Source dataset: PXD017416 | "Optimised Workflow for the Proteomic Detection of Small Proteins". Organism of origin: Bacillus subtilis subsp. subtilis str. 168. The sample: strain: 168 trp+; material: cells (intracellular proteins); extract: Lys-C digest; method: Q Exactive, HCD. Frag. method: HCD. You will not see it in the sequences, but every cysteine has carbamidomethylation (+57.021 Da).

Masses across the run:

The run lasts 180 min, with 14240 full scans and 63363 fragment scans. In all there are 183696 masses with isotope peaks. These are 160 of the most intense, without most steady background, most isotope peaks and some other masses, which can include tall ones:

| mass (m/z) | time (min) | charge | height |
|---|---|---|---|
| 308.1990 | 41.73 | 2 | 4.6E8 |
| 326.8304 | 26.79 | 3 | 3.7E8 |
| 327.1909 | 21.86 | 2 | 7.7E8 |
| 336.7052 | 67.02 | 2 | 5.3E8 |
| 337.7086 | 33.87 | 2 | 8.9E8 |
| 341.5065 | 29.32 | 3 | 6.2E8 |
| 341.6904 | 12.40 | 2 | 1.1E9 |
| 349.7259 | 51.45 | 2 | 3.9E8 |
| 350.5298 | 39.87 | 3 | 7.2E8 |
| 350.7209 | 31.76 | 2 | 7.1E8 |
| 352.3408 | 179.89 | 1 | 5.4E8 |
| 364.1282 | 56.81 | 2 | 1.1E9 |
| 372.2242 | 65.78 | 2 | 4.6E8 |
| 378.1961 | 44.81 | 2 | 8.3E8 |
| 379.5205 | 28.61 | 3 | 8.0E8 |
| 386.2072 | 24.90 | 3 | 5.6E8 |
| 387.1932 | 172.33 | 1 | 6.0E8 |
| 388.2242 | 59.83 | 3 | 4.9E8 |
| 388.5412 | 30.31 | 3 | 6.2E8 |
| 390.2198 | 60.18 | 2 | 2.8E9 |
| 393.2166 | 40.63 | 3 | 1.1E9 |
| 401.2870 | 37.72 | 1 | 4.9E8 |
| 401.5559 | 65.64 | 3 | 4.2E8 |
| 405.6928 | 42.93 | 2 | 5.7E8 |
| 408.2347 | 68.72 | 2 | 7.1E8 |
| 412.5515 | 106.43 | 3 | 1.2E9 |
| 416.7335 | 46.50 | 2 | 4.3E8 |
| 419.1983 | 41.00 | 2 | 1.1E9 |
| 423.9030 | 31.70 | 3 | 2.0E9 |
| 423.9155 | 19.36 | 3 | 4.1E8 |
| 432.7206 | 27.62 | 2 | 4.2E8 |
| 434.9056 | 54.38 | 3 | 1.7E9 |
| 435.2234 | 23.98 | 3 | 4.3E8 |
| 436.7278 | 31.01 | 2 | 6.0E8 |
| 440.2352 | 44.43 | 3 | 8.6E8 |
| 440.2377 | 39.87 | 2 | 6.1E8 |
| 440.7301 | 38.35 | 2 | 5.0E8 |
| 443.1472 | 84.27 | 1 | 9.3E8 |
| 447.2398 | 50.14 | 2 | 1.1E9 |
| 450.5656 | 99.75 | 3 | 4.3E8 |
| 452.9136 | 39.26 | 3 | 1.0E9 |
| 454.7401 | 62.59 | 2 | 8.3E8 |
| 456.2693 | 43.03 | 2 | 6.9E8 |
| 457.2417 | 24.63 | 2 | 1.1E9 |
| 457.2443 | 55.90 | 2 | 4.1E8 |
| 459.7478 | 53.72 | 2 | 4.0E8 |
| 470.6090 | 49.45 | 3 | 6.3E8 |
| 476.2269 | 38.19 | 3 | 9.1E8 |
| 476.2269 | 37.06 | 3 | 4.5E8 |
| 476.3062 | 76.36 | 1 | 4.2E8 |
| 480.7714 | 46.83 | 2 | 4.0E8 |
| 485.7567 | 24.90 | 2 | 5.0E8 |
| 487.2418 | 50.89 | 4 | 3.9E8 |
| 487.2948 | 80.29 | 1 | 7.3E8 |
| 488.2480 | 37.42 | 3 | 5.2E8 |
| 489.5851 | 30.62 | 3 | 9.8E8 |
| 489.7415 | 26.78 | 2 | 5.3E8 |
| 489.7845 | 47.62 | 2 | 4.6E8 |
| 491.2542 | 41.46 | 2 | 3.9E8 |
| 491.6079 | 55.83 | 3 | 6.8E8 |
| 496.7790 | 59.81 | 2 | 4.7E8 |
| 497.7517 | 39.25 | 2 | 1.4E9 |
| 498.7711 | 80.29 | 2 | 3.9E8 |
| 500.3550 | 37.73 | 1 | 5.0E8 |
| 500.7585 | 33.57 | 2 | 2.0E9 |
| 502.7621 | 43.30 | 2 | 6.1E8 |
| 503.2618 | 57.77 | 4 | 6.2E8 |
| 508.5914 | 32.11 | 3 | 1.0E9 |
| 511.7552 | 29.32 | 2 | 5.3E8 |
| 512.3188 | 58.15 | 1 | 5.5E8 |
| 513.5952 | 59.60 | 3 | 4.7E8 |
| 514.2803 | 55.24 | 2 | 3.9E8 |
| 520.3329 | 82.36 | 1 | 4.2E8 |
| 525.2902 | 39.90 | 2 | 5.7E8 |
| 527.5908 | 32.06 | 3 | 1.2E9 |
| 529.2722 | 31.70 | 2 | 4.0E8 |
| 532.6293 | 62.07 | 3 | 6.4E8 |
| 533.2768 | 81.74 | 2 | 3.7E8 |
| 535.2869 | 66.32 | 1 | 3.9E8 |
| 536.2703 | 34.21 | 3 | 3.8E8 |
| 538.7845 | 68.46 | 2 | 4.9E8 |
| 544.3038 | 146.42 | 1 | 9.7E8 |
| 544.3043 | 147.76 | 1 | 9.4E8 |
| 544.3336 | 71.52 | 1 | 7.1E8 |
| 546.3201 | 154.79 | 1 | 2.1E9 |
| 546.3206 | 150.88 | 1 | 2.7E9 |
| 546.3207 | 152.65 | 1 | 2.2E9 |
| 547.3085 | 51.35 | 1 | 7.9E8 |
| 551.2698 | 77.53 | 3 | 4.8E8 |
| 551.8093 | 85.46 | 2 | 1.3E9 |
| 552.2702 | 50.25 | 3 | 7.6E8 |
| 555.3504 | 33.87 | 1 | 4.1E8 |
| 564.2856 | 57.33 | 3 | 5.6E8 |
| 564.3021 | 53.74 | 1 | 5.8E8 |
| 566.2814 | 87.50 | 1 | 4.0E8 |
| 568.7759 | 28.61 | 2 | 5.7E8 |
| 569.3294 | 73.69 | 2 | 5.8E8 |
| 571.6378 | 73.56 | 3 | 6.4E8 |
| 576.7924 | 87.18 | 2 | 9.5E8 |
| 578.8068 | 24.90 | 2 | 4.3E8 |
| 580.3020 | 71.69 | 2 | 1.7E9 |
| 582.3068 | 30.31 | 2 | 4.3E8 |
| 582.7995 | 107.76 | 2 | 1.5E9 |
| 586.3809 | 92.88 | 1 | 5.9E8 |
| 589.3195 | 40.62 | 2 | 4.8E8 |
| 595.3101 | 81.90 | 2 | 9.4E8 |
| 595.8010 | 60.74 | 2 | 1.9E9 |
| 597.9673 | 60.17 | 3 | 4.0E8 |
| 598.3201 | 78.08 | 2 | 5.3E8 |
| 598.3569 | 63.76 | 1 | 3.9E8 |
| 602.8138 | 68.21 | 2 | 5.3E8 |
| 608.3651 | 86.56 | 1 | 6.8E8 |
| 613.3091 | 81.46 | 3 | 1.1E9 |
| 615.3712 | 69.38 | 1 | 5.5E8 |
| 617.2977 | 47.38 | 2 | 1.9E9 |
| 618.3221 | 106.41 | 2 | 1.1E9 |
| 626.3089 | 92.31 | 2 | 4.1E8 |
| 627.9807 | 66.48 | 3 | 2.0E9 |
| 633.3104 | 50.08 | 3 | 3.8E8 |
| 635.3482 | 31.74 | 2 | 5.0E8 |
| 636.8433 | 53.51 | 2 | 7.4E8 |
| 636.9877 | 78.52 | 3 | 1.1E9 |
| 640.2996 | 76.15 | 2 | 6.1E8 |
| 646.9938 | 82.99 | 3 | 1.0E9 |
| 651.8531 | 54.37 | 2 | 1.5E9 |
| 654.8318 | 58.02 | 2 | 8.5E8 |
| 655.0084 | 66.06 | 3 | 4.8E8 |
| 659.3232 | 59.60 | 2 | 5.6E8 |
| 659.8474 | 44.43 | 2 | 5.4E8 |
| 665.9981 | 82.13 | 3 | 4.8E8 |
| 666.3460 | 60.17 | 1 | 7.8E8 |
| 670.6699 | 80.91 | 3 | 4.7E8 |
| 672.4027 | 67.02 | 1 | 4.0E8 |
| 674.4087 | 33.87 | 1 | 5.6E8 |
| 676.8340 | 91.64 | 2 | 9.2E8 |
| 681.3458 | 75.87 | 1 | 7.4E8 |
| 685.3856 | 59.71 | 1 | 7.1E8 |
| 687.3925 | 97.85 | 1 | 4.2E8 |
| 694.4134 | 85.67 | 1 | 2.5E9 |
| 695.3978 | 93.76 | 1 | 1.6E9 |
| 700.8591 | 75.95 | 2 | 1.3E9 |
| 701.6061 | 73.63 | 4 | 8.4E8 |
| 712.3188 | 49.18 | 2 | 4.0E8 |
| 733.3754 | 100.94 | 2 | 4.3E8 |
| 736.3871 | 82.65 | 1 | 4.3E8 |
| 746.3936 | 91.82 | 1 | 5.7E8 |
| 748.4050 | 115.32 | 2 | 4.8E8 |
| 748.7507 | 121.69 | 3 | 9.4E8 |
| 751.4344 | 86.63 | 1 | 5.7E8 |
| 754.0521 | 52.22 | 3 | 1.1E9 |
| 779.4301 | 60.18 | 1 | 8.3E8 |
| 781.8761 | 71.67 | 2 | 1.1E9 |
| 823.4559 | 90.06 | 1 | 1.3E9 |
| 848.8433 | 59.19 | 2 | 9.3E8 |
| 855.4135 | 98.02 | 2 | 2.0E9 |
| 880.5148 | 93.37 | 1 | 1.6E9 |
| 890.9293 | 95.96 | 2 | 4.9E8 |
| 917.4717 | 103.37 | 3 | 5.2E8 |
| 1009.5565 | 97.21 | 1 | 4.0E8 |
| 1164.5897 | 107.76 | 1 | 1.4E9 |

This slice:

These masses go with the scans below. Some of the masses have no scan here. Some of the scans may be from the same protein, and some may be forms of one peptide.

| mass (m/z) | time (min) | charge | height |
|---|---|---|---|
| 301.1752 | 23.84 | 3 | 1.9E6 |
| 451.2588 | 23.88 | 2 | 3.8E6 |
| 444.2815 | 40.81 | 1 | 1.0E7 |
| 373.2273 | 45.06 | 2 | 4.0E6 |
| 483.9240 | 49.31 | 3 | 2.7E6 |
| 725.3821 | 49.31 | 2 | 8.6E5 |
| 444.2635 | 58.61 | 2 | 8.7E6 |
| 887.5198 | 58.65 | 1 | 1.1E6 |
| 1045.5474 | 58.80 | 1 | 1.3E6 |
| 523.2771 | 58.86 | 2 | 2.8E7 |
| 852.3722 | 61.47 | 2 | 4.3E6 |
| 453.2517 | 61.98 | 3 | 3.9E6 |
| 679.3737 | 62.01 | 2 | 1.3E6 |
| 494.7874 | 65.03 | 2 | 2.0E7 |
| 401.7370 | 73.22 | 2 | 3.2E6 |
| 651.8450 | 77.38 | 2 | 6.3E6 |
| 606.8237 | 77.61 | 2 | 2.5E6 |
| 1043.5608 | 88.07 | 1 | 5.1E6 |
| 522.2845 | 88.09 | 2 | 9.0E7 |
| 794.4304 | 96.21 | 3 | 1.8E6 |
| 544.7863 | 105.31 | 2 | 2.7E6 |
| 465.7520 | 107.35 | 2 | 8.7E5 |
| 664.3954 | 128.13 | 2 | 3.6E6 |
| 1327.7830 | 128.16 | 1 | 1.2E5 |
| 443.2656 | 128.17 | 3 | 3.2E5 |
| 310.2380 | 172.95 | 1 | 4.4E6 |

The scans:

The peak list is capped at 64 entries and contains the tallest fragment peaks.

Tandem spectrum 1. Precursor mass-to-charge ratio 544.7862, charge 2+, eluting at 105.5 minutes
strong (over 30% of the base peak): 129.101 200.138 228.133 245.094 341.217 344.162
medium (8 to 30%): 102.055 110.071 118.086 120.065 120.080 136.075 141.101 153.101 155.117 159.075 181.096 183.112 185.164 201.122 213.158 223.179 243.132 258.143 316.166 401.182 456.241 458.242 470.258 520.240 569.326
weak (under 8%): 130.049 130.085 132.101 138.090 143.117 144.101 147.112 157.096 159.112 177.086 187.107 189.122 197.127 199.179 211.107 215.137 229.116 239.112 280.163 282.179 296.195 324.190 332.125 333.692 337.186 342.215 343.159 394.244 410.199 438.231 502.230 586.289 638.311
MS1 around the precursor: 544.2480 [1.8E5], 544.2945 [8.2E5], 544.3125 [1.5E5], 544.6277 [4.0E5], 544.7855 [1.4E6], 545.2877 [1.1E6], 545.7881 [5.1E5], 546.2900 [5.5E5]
Fragment matches:
| m/z | ion |
|---|---|
| 120.07 | y1 +T |
| 177.09 | y2 +G |
| 520.24 | y5 +PM[Oxidation]V |
| 228.13 | b2 +NL |
| 341.22 | b3 +I |
| 470.26 | b4 +E |
| 569.33 | b5 +V |
| 102.06 | y1-18 |
| 159.08 | y2-18 |
| 258.14 | y3-18 |
| 456.24 | y5-64 |
| 502.23 | y5-18 |
| 211.11 | b2-17 |
| 324.19 | b3-17 |
| 200.14 | a2 |
| 344.16 | internal-VPM[Oxidation] |
| 401.18 | internal-PM[Oxidation]VG |
Sequence: NLIEVPM[Oxidation]VGT
Estimated confidence: 0.99
Not ruled out: none

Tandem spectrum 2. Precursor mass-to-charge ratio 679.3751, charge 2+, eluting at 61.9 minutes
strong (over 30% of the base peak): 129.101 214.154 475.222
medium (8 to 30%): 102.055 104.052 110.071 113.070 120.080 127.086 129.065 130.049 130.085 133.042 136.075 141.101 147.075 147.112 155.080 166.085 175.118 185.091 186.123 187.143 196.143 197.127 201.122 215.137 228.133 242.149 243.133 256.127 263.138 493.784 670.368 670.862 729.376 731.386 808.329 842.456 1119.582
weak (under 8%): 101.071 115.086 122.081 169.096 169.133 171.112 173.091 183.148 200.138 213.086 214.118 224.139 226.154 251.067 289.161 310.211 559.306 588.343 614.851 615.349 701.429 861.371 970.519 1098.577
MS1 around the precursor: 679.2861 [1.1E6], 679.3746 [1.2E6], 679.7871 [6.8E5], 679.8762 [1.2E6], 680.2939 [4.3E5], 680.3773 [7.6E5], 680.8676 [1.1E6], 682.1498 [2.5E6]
Fragment matches:
| m/z | ion |
|---|---|
| 175.12 | y1 +R |
| 289.16 | y2 +N |
| 588.34 | y5 +VTV |
| 701.43 | y6 +L |
| 493.78 | y8^2+ +ER |
| 614.85 | y10^2+ +LE |
| 243.13 | b2 +EL |
| 970.52 | b8 |
| 1098.58 | y9-17 |
| 102.06 | a1 |
| 215.14 | a2 |
| 670.37 | precursor-18^2+ |
| 670.86 | precursor-17^2+ |
| 615.35 | y10^2+ isotope |
Sequence: ELEERLVTVNR
Estimated confidence: 0.95
Not ruled out: none

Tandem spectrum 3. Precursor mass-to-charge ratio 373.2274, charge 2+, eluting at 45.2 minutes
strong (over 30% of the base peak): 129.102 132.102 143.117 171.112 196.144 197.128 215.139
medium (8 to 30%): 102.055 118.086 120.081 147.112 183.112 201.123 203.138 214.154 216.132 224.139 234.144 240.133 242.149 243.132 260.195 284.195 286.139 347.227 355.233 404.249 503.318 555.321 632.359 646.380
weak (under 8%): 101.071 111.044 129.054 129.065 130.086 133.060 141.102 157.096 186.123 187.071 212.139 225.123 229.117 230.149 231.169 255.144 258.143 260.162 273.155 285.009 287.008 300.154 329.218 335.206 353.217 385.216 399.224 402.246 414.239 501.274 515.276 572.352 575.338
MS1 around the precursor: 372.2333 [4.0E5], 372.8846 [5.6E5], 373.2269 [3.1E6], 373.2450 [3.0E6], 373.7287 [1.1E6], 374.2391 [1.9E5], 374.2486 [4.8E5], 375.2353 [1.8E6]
Fragment matches:
| m/z | ion |
|---|---|
| 147.11 | y1 +K |
| 234.14 | y2 +S |
| 347.23 | y3 +L |
| 575.34 | y5 +DI |
| 646.38 | y6 +A |
| 171.11 | b2 +VA |
| 286.14 | b3 +D |
| 399.22 | b4 +I |
| 129.10 | y1-18 |
| 130.09 | y1-17 |
| 216.13 | y2-18 |
| 329.22 | y3-18 |
| 143.12 | a2 |
| 258.14 | a3 |
| 300.15 | internal-ADI |
Sequence: VADILSK
Estimated confidence: 0.99
Not ruled out: none

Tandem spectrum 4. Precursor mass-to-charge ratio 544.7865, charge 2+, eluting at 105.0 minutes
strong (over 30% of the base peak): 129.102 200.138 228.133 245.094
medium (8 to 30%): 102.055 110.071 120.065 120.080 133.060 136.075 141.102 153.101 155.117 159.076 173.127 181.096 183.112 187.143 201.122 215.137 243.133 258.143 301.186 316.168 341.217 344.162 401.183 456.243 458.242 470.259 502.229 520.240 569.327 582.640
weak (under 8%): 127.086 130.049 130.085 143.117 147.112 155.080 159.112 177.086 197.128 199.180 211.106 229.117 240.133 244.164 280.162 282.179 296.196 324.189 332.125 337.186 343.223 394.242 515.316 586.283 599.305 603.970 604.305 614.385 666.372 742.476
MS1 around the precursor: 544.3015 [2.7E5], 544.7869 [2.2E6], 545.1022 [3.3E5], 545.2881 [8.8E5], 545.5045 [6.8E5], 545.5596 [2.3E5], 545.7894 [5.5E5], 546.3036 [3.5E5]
Same precursor as scan 1. The peaks in common include that scan's b2, b3, b4, b5, y1, y2 and y5.
Fragment matches:
| m/z | ion |
|---|---|
| 120.07 | y1 +T |
| 177.09 | y2 +G |
| 520.24 | y5 +PM[Oxidation]V |
| 228.13 | b2 +NL |
| 341.22 | b3 +I |
| 470.26 | b4 +E |
| 569.33 | b5 +V |
| 102.06 | y1-18 |
| 159.08 | y2-18 |
| 258.14 | y3-18 |
| 456.24 | y5-64 |
| 502.23 | y5-18 |
| 211.11 | b2-17 |
| 324.19 | b3-17 |
| 200.14 | a2 |
| 344.16 | internal-VPM[Oxidation] |
| 401.18 | internal-PM[Oxidation]VG |
Sequence: NLIEVPM[Oxidation]VGT
Estimated confidence: 0.99
Not ruled out: none

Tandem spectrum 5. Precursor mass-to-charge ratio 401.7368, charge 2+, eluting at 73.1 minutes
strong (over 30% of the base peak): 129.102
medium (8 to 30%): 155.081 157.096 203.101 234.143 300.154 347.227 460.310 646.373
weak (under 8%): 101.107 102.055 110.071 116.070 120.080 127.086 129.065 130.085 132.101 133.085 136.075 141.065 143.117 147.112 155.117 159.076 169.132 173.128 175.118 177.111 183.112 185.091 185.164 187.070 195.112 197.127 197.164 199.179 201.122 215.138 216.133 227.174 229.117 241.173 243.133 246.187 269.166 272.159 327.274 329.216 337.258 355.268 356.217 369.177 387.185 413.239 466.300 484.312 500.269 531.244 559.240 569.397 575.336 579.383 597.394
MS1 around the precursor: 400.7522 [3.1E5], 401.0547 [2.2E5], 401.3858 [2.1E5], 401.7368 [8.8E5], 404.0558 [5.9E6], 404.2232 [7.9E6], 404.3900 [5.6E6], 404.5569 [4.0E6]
Relative to scan 3, the neutral mass is about 57.02 Da heavier. Shared peaks include scan 3's y1, y2, y3, y5 and y6.
Fragment matches:
| m/z | ion |
|---|---|
| 147.11 | y1 +K |
| 234.14 | y2 +S |
| 347.23 | y3 +L |
| 460.31 | y4 +I |
| 575.34 | y5 +D |
| 646.37 | y6 +A |
| 157.10 | b2 +GV |
| 130.09 | y1-17 |
| 216.13 | y2-18 |
| 329.22 | y3-18 |
| 129.10 | a2 |
| 159.08 | internal-AD-28 |
| 173.13 | internal-LS-28 |
| 183.11 | internal-LS-18 |
| 187.07 | internal-AD |
| 199.18 | internal-IL-28 |
| 201.12 | internal-LS |
| 227.17 | internal-IL |
| 229.12 | internal-DI |
| 300.15 | internal-ADI |
| 413.24 | internal-ADIL |
| 101.11 | immonium K |
Sequence: GVADILSK
Estimated confidence: 0.99
Not ruled out: none

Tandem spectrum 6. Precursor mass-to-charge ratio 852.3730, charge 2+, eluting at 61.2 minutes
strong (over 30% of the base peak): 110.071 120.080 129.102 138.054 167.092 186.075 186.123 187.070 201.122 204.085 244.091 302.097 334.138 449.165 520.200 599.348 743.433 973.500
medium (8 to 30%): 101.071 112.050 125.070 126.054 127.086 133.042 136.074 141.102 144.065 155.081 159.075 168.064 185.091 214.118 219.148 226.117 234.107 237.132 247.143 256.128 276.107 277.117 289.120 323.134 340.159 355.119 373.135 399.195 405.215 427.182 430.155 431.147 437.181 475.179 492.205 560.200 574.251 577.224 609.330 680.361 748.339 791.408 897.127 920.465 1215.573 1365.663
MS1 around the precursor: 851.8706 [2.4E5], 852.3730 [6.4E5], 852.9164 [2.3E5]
Fragment matches: none made
Sequence: none found

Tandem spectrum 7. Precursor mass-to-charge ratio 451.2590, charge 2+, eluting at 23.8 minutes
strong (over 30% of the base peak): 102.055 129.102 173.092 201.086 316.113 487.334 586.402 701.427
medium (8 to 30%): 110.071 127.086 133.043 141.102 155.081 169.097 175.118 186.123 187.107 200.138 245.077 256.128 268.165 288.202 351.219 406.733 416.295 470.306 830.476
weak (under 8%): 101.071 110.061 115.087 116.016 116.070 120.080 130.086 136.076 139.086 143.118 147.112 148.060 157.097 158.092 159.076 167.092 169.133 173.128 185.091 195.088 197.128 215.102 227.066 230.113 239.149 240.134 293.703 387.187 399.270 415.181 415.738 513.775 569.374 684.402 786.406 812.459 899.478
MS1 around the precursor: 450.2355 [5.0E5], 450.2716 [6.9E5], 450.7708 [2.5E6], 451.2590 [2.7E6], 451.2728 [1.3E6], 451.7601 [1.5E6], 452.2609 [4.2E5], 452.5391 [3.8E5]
Fragment matches:
| m/z | ion |
|---|---|
| 175.12 | y1 +R |
| 288.20 | y2 +L |
| 416.30 | y3 +K |
| 487.33 | y4 +A |
| 586.40 | y5 +V |
| 293.70 | y5^2+ |
| 701.43 | y6 +D |
| 351.22 | y6^2+ |
| 830.48 | y7 +E |
| 415.74 | y7^2+ |
| 201.09 | b2 +AE |
| 316.11 | b3 +D |
| 415.18 | b4 +V |
| 158.09 | y1-17 |
| 399.27 | y3-17 |
| 470.31 | y4-17 |
| 569.37 | y5-17 |
| 684.40 | y6-17 |
| 812.46 | y7-18 |
| 406.73 | y7-18^2+ |
| 173.09 | a2 |
| 387.19 | a4 |
| 187.11 | internal-DV-28 |
| 200.14 | internal-AK |
| 215.10 | internal-DV |
| 227.07 | internal-ED-18 |
| 245.08 | internal-ED |
| 102.06 | immonium E |
Sequence: AEDVAKLR
Estimated confidence: 0.99
Not ruled out: none

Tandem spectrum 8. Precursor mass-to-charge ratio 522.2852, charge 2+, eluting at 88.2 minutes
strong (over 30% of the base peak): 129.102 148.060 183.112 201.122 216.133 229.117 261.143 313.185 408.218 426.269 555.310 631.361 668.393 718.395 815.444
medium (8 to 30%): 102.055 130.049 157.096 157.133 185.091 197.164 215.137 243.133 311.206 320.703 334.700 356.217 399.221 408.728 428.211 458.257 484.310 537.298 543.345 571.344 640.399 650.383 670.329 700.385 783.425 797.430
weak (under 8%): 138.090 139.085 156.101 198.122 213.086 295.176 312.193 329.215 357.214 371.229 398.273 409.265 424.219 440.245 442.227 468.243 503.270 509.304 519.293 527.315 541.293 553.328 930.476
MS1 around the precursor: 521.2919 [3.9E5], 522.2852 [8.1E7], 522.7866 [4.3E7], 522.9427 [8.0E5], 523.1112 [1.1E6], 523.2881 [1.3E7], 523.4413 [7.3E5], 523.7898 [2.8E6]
Fragment matches:
| m/z | ion |
|---|---|
| 148.06 | y1 +E |
| 261.14 | y2 +L |
| 503.27 | y4 +LE |
| 631.36 | y5 +K |
| 718.40 | y6 +S |
| 815.44 | y7 +P |
| 930.48 | y8 +D |
| 229.12 | b2 +ID |
| 541.29 | b5 +PSK |
| 783.43 | b7 +LE |
| 130.05 | y1-18 |
| 243.13 | y2-18 |
| 700.39 | y6-18 |
| 797.43 | y7-18 |
| 399.22 | y7-18^2+ |
| 440.25 | b8-17^2+ |
| 201.12 | a2 |
| 295.18 | internal-PSK-18 |
| 311.21 | internal-SKL-18 |
| 313.19 | internal-PSK |
| 329.22 | internal-SKL |
| 356.22 | internal-LEL |
| 371.23 | internal-KLE |
| 426.27 | internal-PSKL |
| 428.21 | internal-DPSK |
| 458.26 | internal-SKLE |
| 484.31 | internal-KLEL |
| 555.31 | internal-PSKLE |
| 668.39 | internal-PSKLEL |
| 102.06 | immonium E |
Sequence: IDPSKLELE
Estimated confidence: 0.99
Not ruled out: none

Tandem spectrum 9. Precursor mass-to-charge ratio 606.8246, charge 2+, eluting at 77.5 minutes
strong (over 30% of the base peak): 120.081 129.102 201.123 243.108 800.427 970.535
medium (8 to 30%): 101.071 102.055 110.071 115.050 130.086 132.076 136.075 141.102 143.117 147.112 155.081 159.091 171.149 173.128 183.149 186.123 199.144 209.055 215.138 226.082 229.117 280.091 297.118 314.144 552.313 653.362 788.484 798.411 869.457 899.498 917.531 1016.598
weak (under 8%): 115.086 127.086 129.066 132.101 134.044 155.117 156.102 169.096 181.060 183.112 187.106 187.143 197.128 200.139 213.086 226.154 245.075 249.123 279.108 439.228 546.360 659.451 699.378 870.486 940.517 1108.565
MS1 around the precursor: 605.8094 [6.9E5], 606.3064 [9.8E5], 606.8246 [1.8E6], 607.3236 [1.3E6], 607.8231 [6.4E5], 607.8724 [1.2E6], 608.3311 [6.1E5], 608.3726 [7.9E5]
Fragment matches:
| m/z | ion |
|---|---|
| 439.23 | y3 +YRT |
| 552.31 | y4 +I |
| 653.36 | y5 +T |
| 800.43 | y6 +F |
| 899.50 | y7 +V |
| 970.54 | y8 +A |
| 243.11 | b2 +NQ |
| 314.14 | b3 +A |
| 102.06 | y1-18 |
| 226.08 | b2-17 |
| 297.12 | b3-17 |
| 101.07 | immonium Q |
| 120.08 | immonium F |
| 136.08 | immonium Y |
Sequence: NQAVFTIYRT
Estimated confidence: 0.99
Not ruled out: none

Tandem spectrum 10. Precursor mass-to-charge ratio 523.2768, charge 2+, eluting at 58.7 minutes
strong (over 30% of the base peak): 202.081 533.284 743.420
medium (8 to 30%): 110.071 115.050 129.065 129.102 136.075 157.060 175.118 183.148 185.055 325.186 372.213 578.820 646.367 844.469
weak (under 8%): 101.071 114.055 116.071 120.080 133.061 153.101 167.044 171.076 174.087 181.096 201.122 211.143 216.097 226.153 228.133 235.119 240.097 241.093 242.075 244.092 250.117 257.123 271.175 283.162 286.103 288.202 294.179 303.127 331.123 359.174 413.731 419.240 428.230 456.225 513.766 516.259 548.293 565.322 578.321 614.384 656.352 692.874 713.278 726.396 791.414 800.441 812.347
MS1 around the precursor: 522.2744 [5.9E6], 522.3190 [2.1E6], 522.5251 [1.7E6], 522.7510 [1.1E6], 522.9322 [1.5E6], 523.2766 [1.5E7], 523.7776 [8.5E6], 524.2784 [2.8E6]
Fragment matches:
| m/z | ion |
|---|---|
| 175.12 | y1 +R |
| 288.20 | y2 +I |
| 419.24 | y3 +M |
| 533.28 | y4 +N |
| 646.37 | y5 +I |
| 743.42 | y6 +P |
| 372.21 | y6^2+ |
| 844.47 | y7 +T |
| 202.08 | b2 +SN |
| 303.13 | b3 +T |
| 271.18 | y2-17 |
| 516.26 | y4-17 |
| 726.40 | y6-17 |
| 413.73 | y7-18^2+ |
| 185.06 | b2-17 |
| 286.10 | b3-17 |
| 174.09 | a2 |
| 183.15 | internal-PI-28 |
| 211.14 | internal-PI |
| 216.10 | internal-NT |
| 228.13 | internal-IN |
| 325.19 | internal-PIN |
| 359.17 | internal-INM |
| 456.23 | internal-PINM |
Sequence: SNTPINMIR
Estimated confidence: 0.99
Not ruled out: none

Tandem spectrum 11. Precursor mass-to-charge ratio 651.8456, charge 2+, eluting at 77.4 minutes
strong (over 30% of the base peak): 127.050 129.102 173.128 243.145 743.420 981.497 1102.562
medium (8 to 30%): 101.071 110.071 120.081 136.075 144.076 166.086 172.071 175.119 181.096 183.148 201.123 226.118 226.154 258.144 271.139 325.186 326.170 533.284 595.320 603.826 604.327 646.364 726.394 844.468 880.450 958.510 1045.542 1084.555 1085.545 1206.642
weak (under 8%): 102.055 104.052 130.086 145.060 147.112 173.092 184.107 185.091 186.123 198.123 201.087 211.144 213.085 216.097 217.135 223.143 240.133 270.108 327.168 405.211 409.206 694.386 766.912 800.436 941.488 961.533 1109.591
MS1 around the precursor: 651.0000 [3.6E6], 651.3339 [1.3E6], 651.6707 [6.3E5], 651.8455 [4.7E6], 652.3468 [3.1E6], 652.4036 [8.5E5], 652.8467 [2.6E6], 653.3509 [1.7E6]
Compared with scan 10, this peptide measures about 257.14 Da heavier. Shared peaks include scan 10's y1, y4, y5, y6 and y7.
Fragment matches:
| m/z | ion |
|---|---|
| 175.12 | y1 +R |
| 533.28 | y4 +NMI |
| 646.36 | y5 +I |
| 743.42 | y6 +P |
| 844.47 | y7 +T |
| 958.51 | y8 +N |
| 1045.54 | y9 +S |
| 1102.56 | y10 +G |
| 201.12 | b2 +SL |
| 258.14 | b3 +G |
| 726.39 | y6-17 |
| 941.49 | y8-17 |
| 1084.56 | y10-18 |
| 1085.55 | y10-17 |
| 240.13 | b3-18 |
| 327.17 | b4-18 |
| 173.13 | a2 |
| 127.05 | internal-GS-18 |
| 145.06 | internal-GS |
| 183.15 | internal-PI-28 |
| 211.14 | internal-PI |
| 216.10 | internal-NT |
| 325.19 | internal-PIN |
| 104.05 | immonium M |
Sequence: SLGSNTPINMIR
Estimated confidence: 0.99
Not ruled out: none

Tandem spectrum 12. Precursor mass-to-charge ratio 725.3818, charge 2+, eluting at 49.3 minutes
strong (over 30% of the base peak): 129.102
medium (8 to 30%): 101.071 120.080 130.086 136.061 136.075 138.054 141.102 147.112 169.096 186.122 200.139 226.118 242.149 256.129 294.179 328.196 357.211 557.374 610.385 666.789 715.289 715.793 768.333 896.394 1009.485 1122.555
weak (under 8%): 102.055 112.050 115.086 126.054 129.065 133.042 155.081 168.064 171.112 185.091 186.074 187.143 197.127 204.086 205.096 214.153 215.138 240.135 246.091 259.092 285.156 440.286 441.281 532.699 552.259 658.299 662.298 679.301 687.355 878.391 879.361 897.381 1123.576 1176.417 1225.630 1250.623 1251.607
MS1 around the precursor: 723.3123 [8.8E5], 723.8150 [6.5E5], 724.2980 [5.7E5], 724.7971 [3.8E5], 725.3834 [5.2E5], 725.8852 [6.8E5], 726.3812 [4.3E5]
Fragment matches:
| m/z | ion |
|---|---|
| 147.11 | y1 +K |
| 294.18 | y2 +F |
| 552.26 | y4 +EE |
| 768.33 | y6 +SE |
| 896.39 | y7 +Q |
| 1009.49 | y8 +I |
| 1122.56 | y9 +L |
| 1250.62 | y10 +Q |
| 200.14 | b2 +AK |
| 328.20 | b3 +Q |
| 441.28 | b4 +L |
| 129.10 | y1-18 |
| 130.09 | y1-17 |
| 878.39 | y7-18 |
| 879.36 | y7-17 |
| 101.07 | immonium Q |
| 102.06 | immonium E |
| 120.08 | immonium F |
Sequence: AKQLIQSEEEFK
Estimated confidence: 0.99
Not ruled out: none

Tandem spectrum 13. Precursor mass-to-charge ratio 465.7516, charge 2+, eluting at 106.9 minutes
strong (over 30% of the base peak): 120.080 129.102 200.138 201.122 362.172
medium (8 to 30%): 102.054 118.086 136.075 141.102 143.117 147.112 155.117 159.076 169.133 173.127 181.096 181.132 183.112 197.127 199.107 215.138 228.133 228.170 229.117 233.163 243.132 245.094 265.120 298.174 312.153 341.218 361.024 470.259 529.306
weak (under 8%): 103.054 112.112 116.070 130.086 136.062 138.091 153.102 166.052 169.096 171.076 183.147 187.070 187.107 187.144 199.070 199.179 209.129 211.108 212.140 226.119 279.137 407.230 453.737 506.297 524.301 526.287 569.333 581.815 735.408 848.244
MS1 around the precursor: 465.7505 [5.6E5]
Compared with scan 1, this peptide measures about 158.07 Da lighter. The peaks in common include scan 1's b2, b3, b4 and b5. Moved by the same mass: scan 1's y5 to 362.17 (y3 here).
Fragment matches:
| m/z | ion |
|---|---|
| 118.09 | y1 +V |
| 265.12 | y2 +M[Oxidation] |
| 362.17 | y3 +P |
| 228.13 | b2 +NL |
| 341.22 | b3 +I |
| 470.26 | b4 +E |
| 569.33 | b5 +V |
| 201.12 | y2-64 |
| 298.17 | y3-64 |
| 526.29 | y5-64 |
| 211.11 | b2-17 |
| 200.14 | a2 |
| 102.05 | immonium E |
Sequence: NLIEVPM[Oxidation]V
Estimated confidence: 0.99
Not ruled out: none

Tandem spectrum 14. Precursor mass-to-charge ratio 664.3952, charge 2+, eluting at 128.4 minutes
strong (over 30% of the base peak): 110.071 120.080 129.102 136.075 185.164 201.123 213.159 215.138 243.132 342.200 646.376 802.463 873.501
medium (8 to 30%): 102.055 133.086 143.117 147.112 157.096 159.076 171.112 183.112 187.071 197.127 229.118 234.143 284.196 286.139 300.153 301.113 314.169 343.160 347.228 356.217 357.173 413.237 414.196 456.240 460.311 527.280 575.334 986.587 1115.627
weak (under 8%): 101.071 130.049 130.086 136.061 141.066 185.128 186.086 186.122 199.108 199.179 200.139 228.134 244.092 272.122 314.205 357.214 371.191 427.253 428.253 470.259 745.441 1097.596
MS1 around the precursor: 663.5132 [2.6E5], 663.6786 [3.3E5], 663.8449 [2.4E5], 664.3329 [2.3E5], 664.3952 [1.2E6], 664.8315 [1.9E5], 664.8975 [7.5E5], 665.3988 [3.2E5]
Relative to scan 5, this peptide measures about 525.32 Da heavier. The peaks in common include scan 5's y1, y2, y3, y4, y5 and y6.
Fragment matches:
| m/z | ion |
|---|---|
| 147.11 | y1 +K |
| 234.14 | y2 +S |
| 347.23 | y3 +L |
| 460.31 | y4 +I |
| 575.33 | y5 +D |
| 646.38 | y6 +A |
| 745.44 | y7 +V |
| 802.46 | y8 +G |
| 873.50 | y9 +A |
| 986.59 | y10 +L |
| 1115.63 | y11 +E |
| 213.16 | b2 +VL |
| 342.20 | b3 +E |
| 129.10 | y1-18 |
| 130.09 | y1-17 |
| 428.25 | y9-18^2+ |
| 185.16 | a2 |
| 314.21 | a3 |
| 143.12 | internal-VA-28 |
| 157.10 | internal-GV |
| 159.08 | internal-AD-28 |
| 171.11 | internal-VA |
| 183.11 | internal-LS-18 |
| 185.13 | internal-LA |
| 187.07 | internal-AD |
| 201.12 | internal-LS |
| 215.14 | internal-LE-28 |
| 228.13 | internal-AGV |
| 229.12 | internal-DI |
| 243.13 | internal-LE |
| 286.14 | internal-VAD |
| 300.15 | internal-ADI |
| 314.17 | internal-ELA |
| 343.16 | internal-GVAD |
| 356.22 | internal-LEL |
| 371.19 | internal-ELAG |
| 413.24 | internal-ADIL |
| 427.25 | internal-LELA |
| 102.06 | immonium E |
Sequence: VLELAGVADILSK
Estimated confidence: 0.99
Not ruled out: none

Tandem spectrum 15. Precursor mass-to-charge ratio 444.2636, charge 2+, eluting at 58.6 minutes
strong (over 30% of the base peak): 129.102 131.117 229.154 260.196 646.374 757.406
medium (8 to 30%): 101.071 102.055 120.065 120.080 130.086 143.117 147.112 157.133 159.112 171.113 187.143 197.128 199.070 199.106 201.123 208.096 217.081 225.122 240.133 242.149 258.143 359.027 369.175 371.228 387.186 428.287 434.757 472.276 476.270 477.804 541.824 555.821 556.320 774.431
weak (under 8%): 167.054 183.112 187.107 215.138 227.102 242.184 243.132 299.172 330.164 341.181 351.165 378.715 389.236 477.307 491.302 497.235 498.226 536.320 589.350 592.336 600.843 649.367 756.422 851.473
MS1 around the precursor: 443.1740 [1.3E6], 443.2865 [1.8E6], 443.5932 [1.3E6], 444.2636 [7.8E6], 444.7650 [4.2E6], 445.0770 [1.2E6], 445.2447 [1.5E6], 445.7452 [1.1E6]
Fragment matches:
| m/z | ion |
|---|---|
| 147.11 | y1 +K |
| 260.20 | y2 +L |
| 389.24 | y3 +E |
| 476.27 | y4 +S |
| 589.35 | y5 +L |
| 646.37 | y6 +G |
| 774.43 | y7 +Q |
| 242.15 | b2 +LQ |
| 299.17 | b3 +G |
| 129.10 | y1-18 |
| 130.09 | y1-17 |
| 242.18 | y2-18 |
| 371.23 | y3-18 |
| 756.42 | y7-18 |
| 757.41 | y7-17 |
| 378.72 | y7-18^2+ |
| 225.12 | b2-17 |
| 240.13 | internal-GLS-18 |
| 258.14 | internal-GLS |
| 330.16 | internal-LSE |
| 387.19 | internal-GLSE |
| 101.07 | immonium Q |
| 102.06 | immonium E |
Sequence: LQGLSELK
Estimated confidence: 0.99
Not ruled out: none

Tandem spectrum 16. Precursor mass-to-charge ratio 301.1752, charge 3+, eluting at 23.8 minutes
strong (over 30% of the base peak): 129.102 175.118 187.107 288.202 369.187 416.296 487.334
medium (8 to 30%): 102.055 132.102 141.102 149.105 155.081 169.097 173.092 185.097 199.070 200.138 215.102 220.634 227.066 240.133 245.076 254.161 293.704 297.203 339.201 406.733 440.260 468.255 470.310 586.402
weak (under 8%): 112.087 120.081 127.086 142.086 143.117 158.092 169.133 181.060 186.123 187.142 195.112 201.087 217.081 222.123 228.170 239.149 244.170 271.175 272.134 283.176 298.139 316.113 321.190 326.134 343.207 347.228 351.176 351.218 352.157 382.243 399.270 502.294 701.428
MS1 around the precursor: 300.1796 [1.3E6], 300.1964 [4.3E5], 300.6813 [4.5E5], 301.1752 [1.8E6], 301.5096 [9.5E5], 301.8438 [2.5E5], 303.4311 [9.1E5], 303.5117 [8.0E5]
Same neutral mass as scan 7, at another charge and at about the same time. The peaks in common include scan 7's y1, y2, y3, y4, y5, y5^2+, y6 and y6^2+.
Fragment matches:
| m/z | ion |
|---|---|
| 175.12 | y1 +R |
| 288.20 | y2 +L |
| 416.30 | y3 +K |
| 487.33 | y4 +A |
| 244.17 | y4^2+ |
| 586.40 | y5 +V |
| 293.70 | y5^2+ |
| 701.43 | y6 +D |
| 351.22 | y6^2+ |
| 201.09 | b2 +AE |
| 316.11 | b3 +D |
| 158.09 | y1-17 |
| 271.18 | y2-17 |
| 399.27 | y3-17 |
| 200.14 | y3-17^2+ |
| 470.31 | y4-17 |
| 406.73 | y7-18^2+ |
| 173.09 | a2 |
| 102.06 | immonium E |
| 112.09 | immonium R-17 |
Sequence: AEDVAKLR
Estimated confidence: 0.99
Not ruled out: none

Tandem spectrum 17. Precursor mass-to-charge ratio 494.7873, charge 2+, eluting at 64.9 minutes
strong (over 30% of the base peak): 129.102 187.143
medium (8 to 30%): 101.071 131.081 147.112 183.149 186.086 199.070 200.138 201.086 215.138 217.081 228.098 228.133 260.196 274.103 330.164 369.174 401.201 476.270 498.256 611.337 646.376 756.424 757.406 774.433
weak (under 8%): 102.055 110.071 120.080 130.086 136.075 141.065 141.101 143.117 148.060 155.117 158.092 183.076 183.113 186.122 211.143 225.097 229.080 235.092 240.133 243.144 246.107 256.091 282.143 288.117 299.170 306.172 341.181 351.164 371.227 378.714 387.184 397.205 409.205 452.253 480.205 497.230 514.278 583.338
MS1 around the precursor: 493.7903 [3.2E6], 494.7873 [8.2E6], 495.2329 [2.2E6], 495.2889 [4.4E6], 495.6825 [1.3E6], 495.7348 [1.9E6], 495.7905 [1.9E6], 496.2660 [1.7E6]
Relative to scan 15, this peptide measures about 101.05 Da heavier. The peaks in common include that scan's y1, y2, y4, y6 and y7.
Fragment matches:
| m/z | ion |
|---|---|
| 147.11 | y1 +K |
| 260.20 | y2 +L |
| 476.27 | y4 +SE |
| 646.38 | y6 +GL |
| 774.43 | y7 +Q |
| 215.14 | b2 +TL |
| 129.10 | y1-18 |
| 130.09 | y1-17 |
| 371.23 | y3-18 |
| 756.42 | y7-18 |
| 757.41 | y7-17 |
| 378.71 | y7-18^2+ |
| 187.14 | a2 |
| 299.17 | internal-LQG |
| 330.16 | internal-LSE |
| 387.18 | internal-GLSE |
| 101.07 | immonium Q |
| 102.06 | immonium E |
Sequence: TLQGLSELK
Estimated confidence: 0.99
Not ruled out: none

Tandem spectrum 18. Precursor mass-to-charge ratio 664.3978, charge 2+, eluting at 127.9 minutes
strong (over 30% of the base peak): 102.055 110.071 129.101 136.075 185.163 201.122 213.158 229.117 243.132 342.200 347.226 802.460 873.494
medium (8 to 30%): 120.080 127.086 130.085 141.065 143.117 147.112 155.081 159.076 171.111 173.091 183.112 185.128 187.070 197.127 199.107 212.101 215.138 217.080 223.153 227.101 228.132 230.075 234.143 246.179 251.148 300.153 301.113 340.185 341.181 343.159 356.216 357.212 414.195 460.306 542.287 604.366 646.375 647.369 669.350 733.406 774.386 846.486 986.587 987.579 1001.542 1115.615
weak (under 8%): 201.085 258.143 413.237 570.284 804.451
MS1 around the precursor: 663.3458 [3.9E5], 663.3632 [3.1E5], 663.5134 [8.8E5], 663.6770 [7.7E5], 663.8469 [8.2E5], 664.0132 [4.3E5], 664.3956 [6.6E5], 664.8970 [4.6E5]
Same precursor as scan 14. The peaks in common include scan 14's y2, y3, y4, y6, y8, y9, y10 and y11.
Fragment matches:
| m/z | ion |
|---|---|
| 147.11 | y1 +K |
| 234.14 | y2 +S |
| 347.23 | y3 +L |
| 460.31 | y4 +I |
| 646.38 | y6 +AD |
| 802.46 | y8 +GV |
| 873.49 | y9 +A |
| 986.59 | y10 +L |
| 1115.62 | y11 +E |
| 213.16 | b2 +VL |
| 342.20 | b3 +E |
| 129.10 | y1-18 |
| 130.09 | y1-17 |
| 185.16 | a2 |
| 228.13 | internal-AGV |
| 300.15 | internal-ADI |
| 343.16 | internal-GVAD |
| 356.22 | internal-LEL |
| 413.24 | internal-ADIL |
| 102.06 | immonium E |
Sequence: VLELAGVADILSK
Estimated confidence: 0.99
Not ruled out: none

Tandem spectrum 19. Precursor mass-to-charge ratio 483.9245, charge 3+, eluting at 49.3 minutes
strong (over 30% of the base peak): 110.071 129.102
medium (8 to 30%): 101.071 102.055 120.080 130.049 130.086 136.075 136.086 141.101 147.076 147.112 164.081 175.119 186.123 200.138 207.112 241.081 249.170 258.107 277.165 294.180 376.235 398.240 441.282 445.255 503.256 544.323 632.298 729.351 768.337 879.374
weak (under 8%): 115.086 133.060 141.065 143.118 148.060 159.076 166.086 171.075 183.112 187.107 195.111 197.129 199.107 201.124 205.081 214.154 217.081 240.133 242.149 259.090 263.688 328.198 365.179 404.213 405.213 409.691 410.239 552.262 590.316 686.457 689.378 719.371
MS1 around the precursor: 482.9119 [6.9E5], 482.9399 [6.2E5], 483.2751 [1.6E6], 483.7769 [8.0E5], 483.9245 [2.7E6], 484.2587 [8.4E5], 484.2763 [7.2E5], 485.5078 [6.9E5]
Same neutral mass as scan 12, in a different charge state and at about the same time. The peaks in common include that scan's b2, b3, b4, y1, y2, y4 and y6.
Fragment matches:
| m/z | ion |
|---|---|
| 147.11 | y1 +K |
| 294.18 | y2 +F |
| 552.26 | y4 +EE |
| 768.34 | y6 +SE |
| 200.14 | b2 +AK |
| 328.20 | b3 +Q |
| 441.28 | b4 +L |
| 129.10 | y1-18 |
| 130.09 | y1-17 |
| 405.21 | y3-18 |
| 879.37 | y7-17 |
| 183.11 | b2-17 |
| 101.07 | immonium Q |
| 102.06 | immonium E |
| 120.08 | immonium F |
Sequence: AKQLIQSEEEFK
Estimated confidence: 0.99
Not ruled out: none

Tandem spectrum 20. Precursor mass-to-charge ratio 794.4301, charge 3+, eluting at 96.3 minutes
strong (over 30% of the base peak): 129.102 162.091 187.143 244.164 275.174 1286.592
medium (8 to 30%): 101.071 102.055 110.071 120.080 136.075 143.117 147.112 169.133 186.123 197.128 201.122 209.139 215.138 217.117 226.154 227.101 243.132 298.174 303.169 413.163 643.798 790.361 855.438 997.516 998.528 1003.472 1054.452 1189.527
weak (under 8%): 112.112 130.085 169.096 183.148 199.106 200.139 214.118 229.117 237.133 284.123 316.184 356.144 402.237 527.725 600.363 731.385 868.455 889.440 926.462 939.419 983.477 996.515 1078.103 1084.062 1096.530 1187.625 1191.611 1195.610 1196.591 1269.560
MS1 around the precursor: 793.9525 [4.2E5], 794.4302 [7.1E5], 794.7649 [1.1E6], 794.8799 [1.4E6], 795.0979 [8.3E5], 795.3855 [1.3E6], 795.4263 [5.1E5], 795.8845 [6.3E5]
Fragment matches:
| m/z | ion |
|---|---|
| 147.11 | y1 +K |
| 244.16 | y2 +P |
| 1084.06 | y18^2+ |
| 215.14 | b2 +TI |
| 316.18 | b3 +T |
| 855.44 | b14^2+ |
| 129.10 | y1-18 |
| 130.09 | y1-17 |
| 226.15 | y2-18 |
| 197.13 | b2-18 |
| 298.17 | b3-18 |
| 187.14 | a2 |
| 102.06 | immonium E |
| 120.08 | immonium F |
| 136.08 | immonium Y |
Sequence: TITAPYKYPREIEFVESLPK
Estimated confidence: 0.85
Not ruled out: none

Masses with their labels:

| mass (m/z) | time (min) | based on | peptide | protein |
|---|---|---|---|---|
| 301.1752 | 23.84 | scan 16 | AEDVAKLR | rpsE |
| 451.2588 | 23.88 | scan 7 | AEDVAKLR | rpsE |
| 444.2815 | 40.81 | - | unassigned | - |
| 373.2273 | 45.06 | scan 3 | VADILSK | rpsE |
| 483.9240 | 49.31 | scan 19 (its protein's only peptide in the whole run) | AKQLIQSEEEFK | brxC (rests on one peptide) |
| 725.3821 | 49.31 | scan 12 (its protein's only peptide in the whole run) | AKQLIQSEEEFK | brxC (rests on one peptide) |
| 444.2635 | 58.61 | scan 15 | LQGLSELK | rpsE |
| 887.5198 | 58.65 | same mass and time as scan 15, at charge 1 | LQGLSELK | rpsE |
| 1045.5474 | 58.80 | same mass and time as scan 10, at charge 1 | SNTPINMIR | rpsE |
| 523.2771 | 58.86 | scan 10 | SNTPINMIR | rpsE |
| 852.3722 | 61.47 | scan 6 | unassigned | - |
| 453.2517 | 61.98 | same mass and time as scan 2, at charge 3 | ELEERLVTVNR | rpsE |
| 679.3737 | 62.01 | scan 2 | ELEERLVTVNR | rpsE |
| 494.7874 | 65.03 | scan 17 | TLQGLSELK | rpsE |
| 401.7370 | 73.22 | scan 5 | GVADILSK | rpsE |
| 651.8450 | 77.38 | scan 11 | SLGSNTPINMIR | rpsE |
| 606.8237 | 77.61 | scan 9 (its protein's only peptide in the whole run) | NQAVFTIYRT | ypmA (rests on one peptide) |
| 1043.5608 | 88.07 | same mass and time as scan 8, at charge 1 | IDPSKLELE | rpsE |
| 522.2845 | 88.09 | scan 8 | IDPSKLELE | rpsE |
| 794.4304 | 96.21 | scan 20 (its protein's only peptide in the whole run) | TITAPYKYPREIEFVESLPK | ytcI (rests on one peptide) |
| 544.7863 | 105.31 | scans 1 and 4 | NLIEVPM[Oxidation]VGT | rpsE |
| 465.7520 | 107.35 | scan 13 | NLIEVPM[Oxidation]V | rpsE |
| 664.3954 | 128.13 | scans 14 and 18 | VLELAGVADILSK | rpsE |
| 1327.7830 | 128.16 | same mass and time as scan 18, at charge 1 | VLELAGVADILSK | rpsE |
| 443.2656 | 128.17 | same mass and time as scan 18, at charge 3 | VLELAGVADILSK | rpsE |
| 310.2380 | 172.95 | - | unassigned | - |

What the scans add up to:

- Scans 1, 2, 3, 4, 5, 7, 8, 10, 11, 13, 14, 15, 16, 17 and 18: 12 peptides of Small ribosomal subunit protein uS5 (rpsE, P21467). These scans cover residues 4-20, 70-79, 114-138, 140-148 and 150-157 of its 166 residues.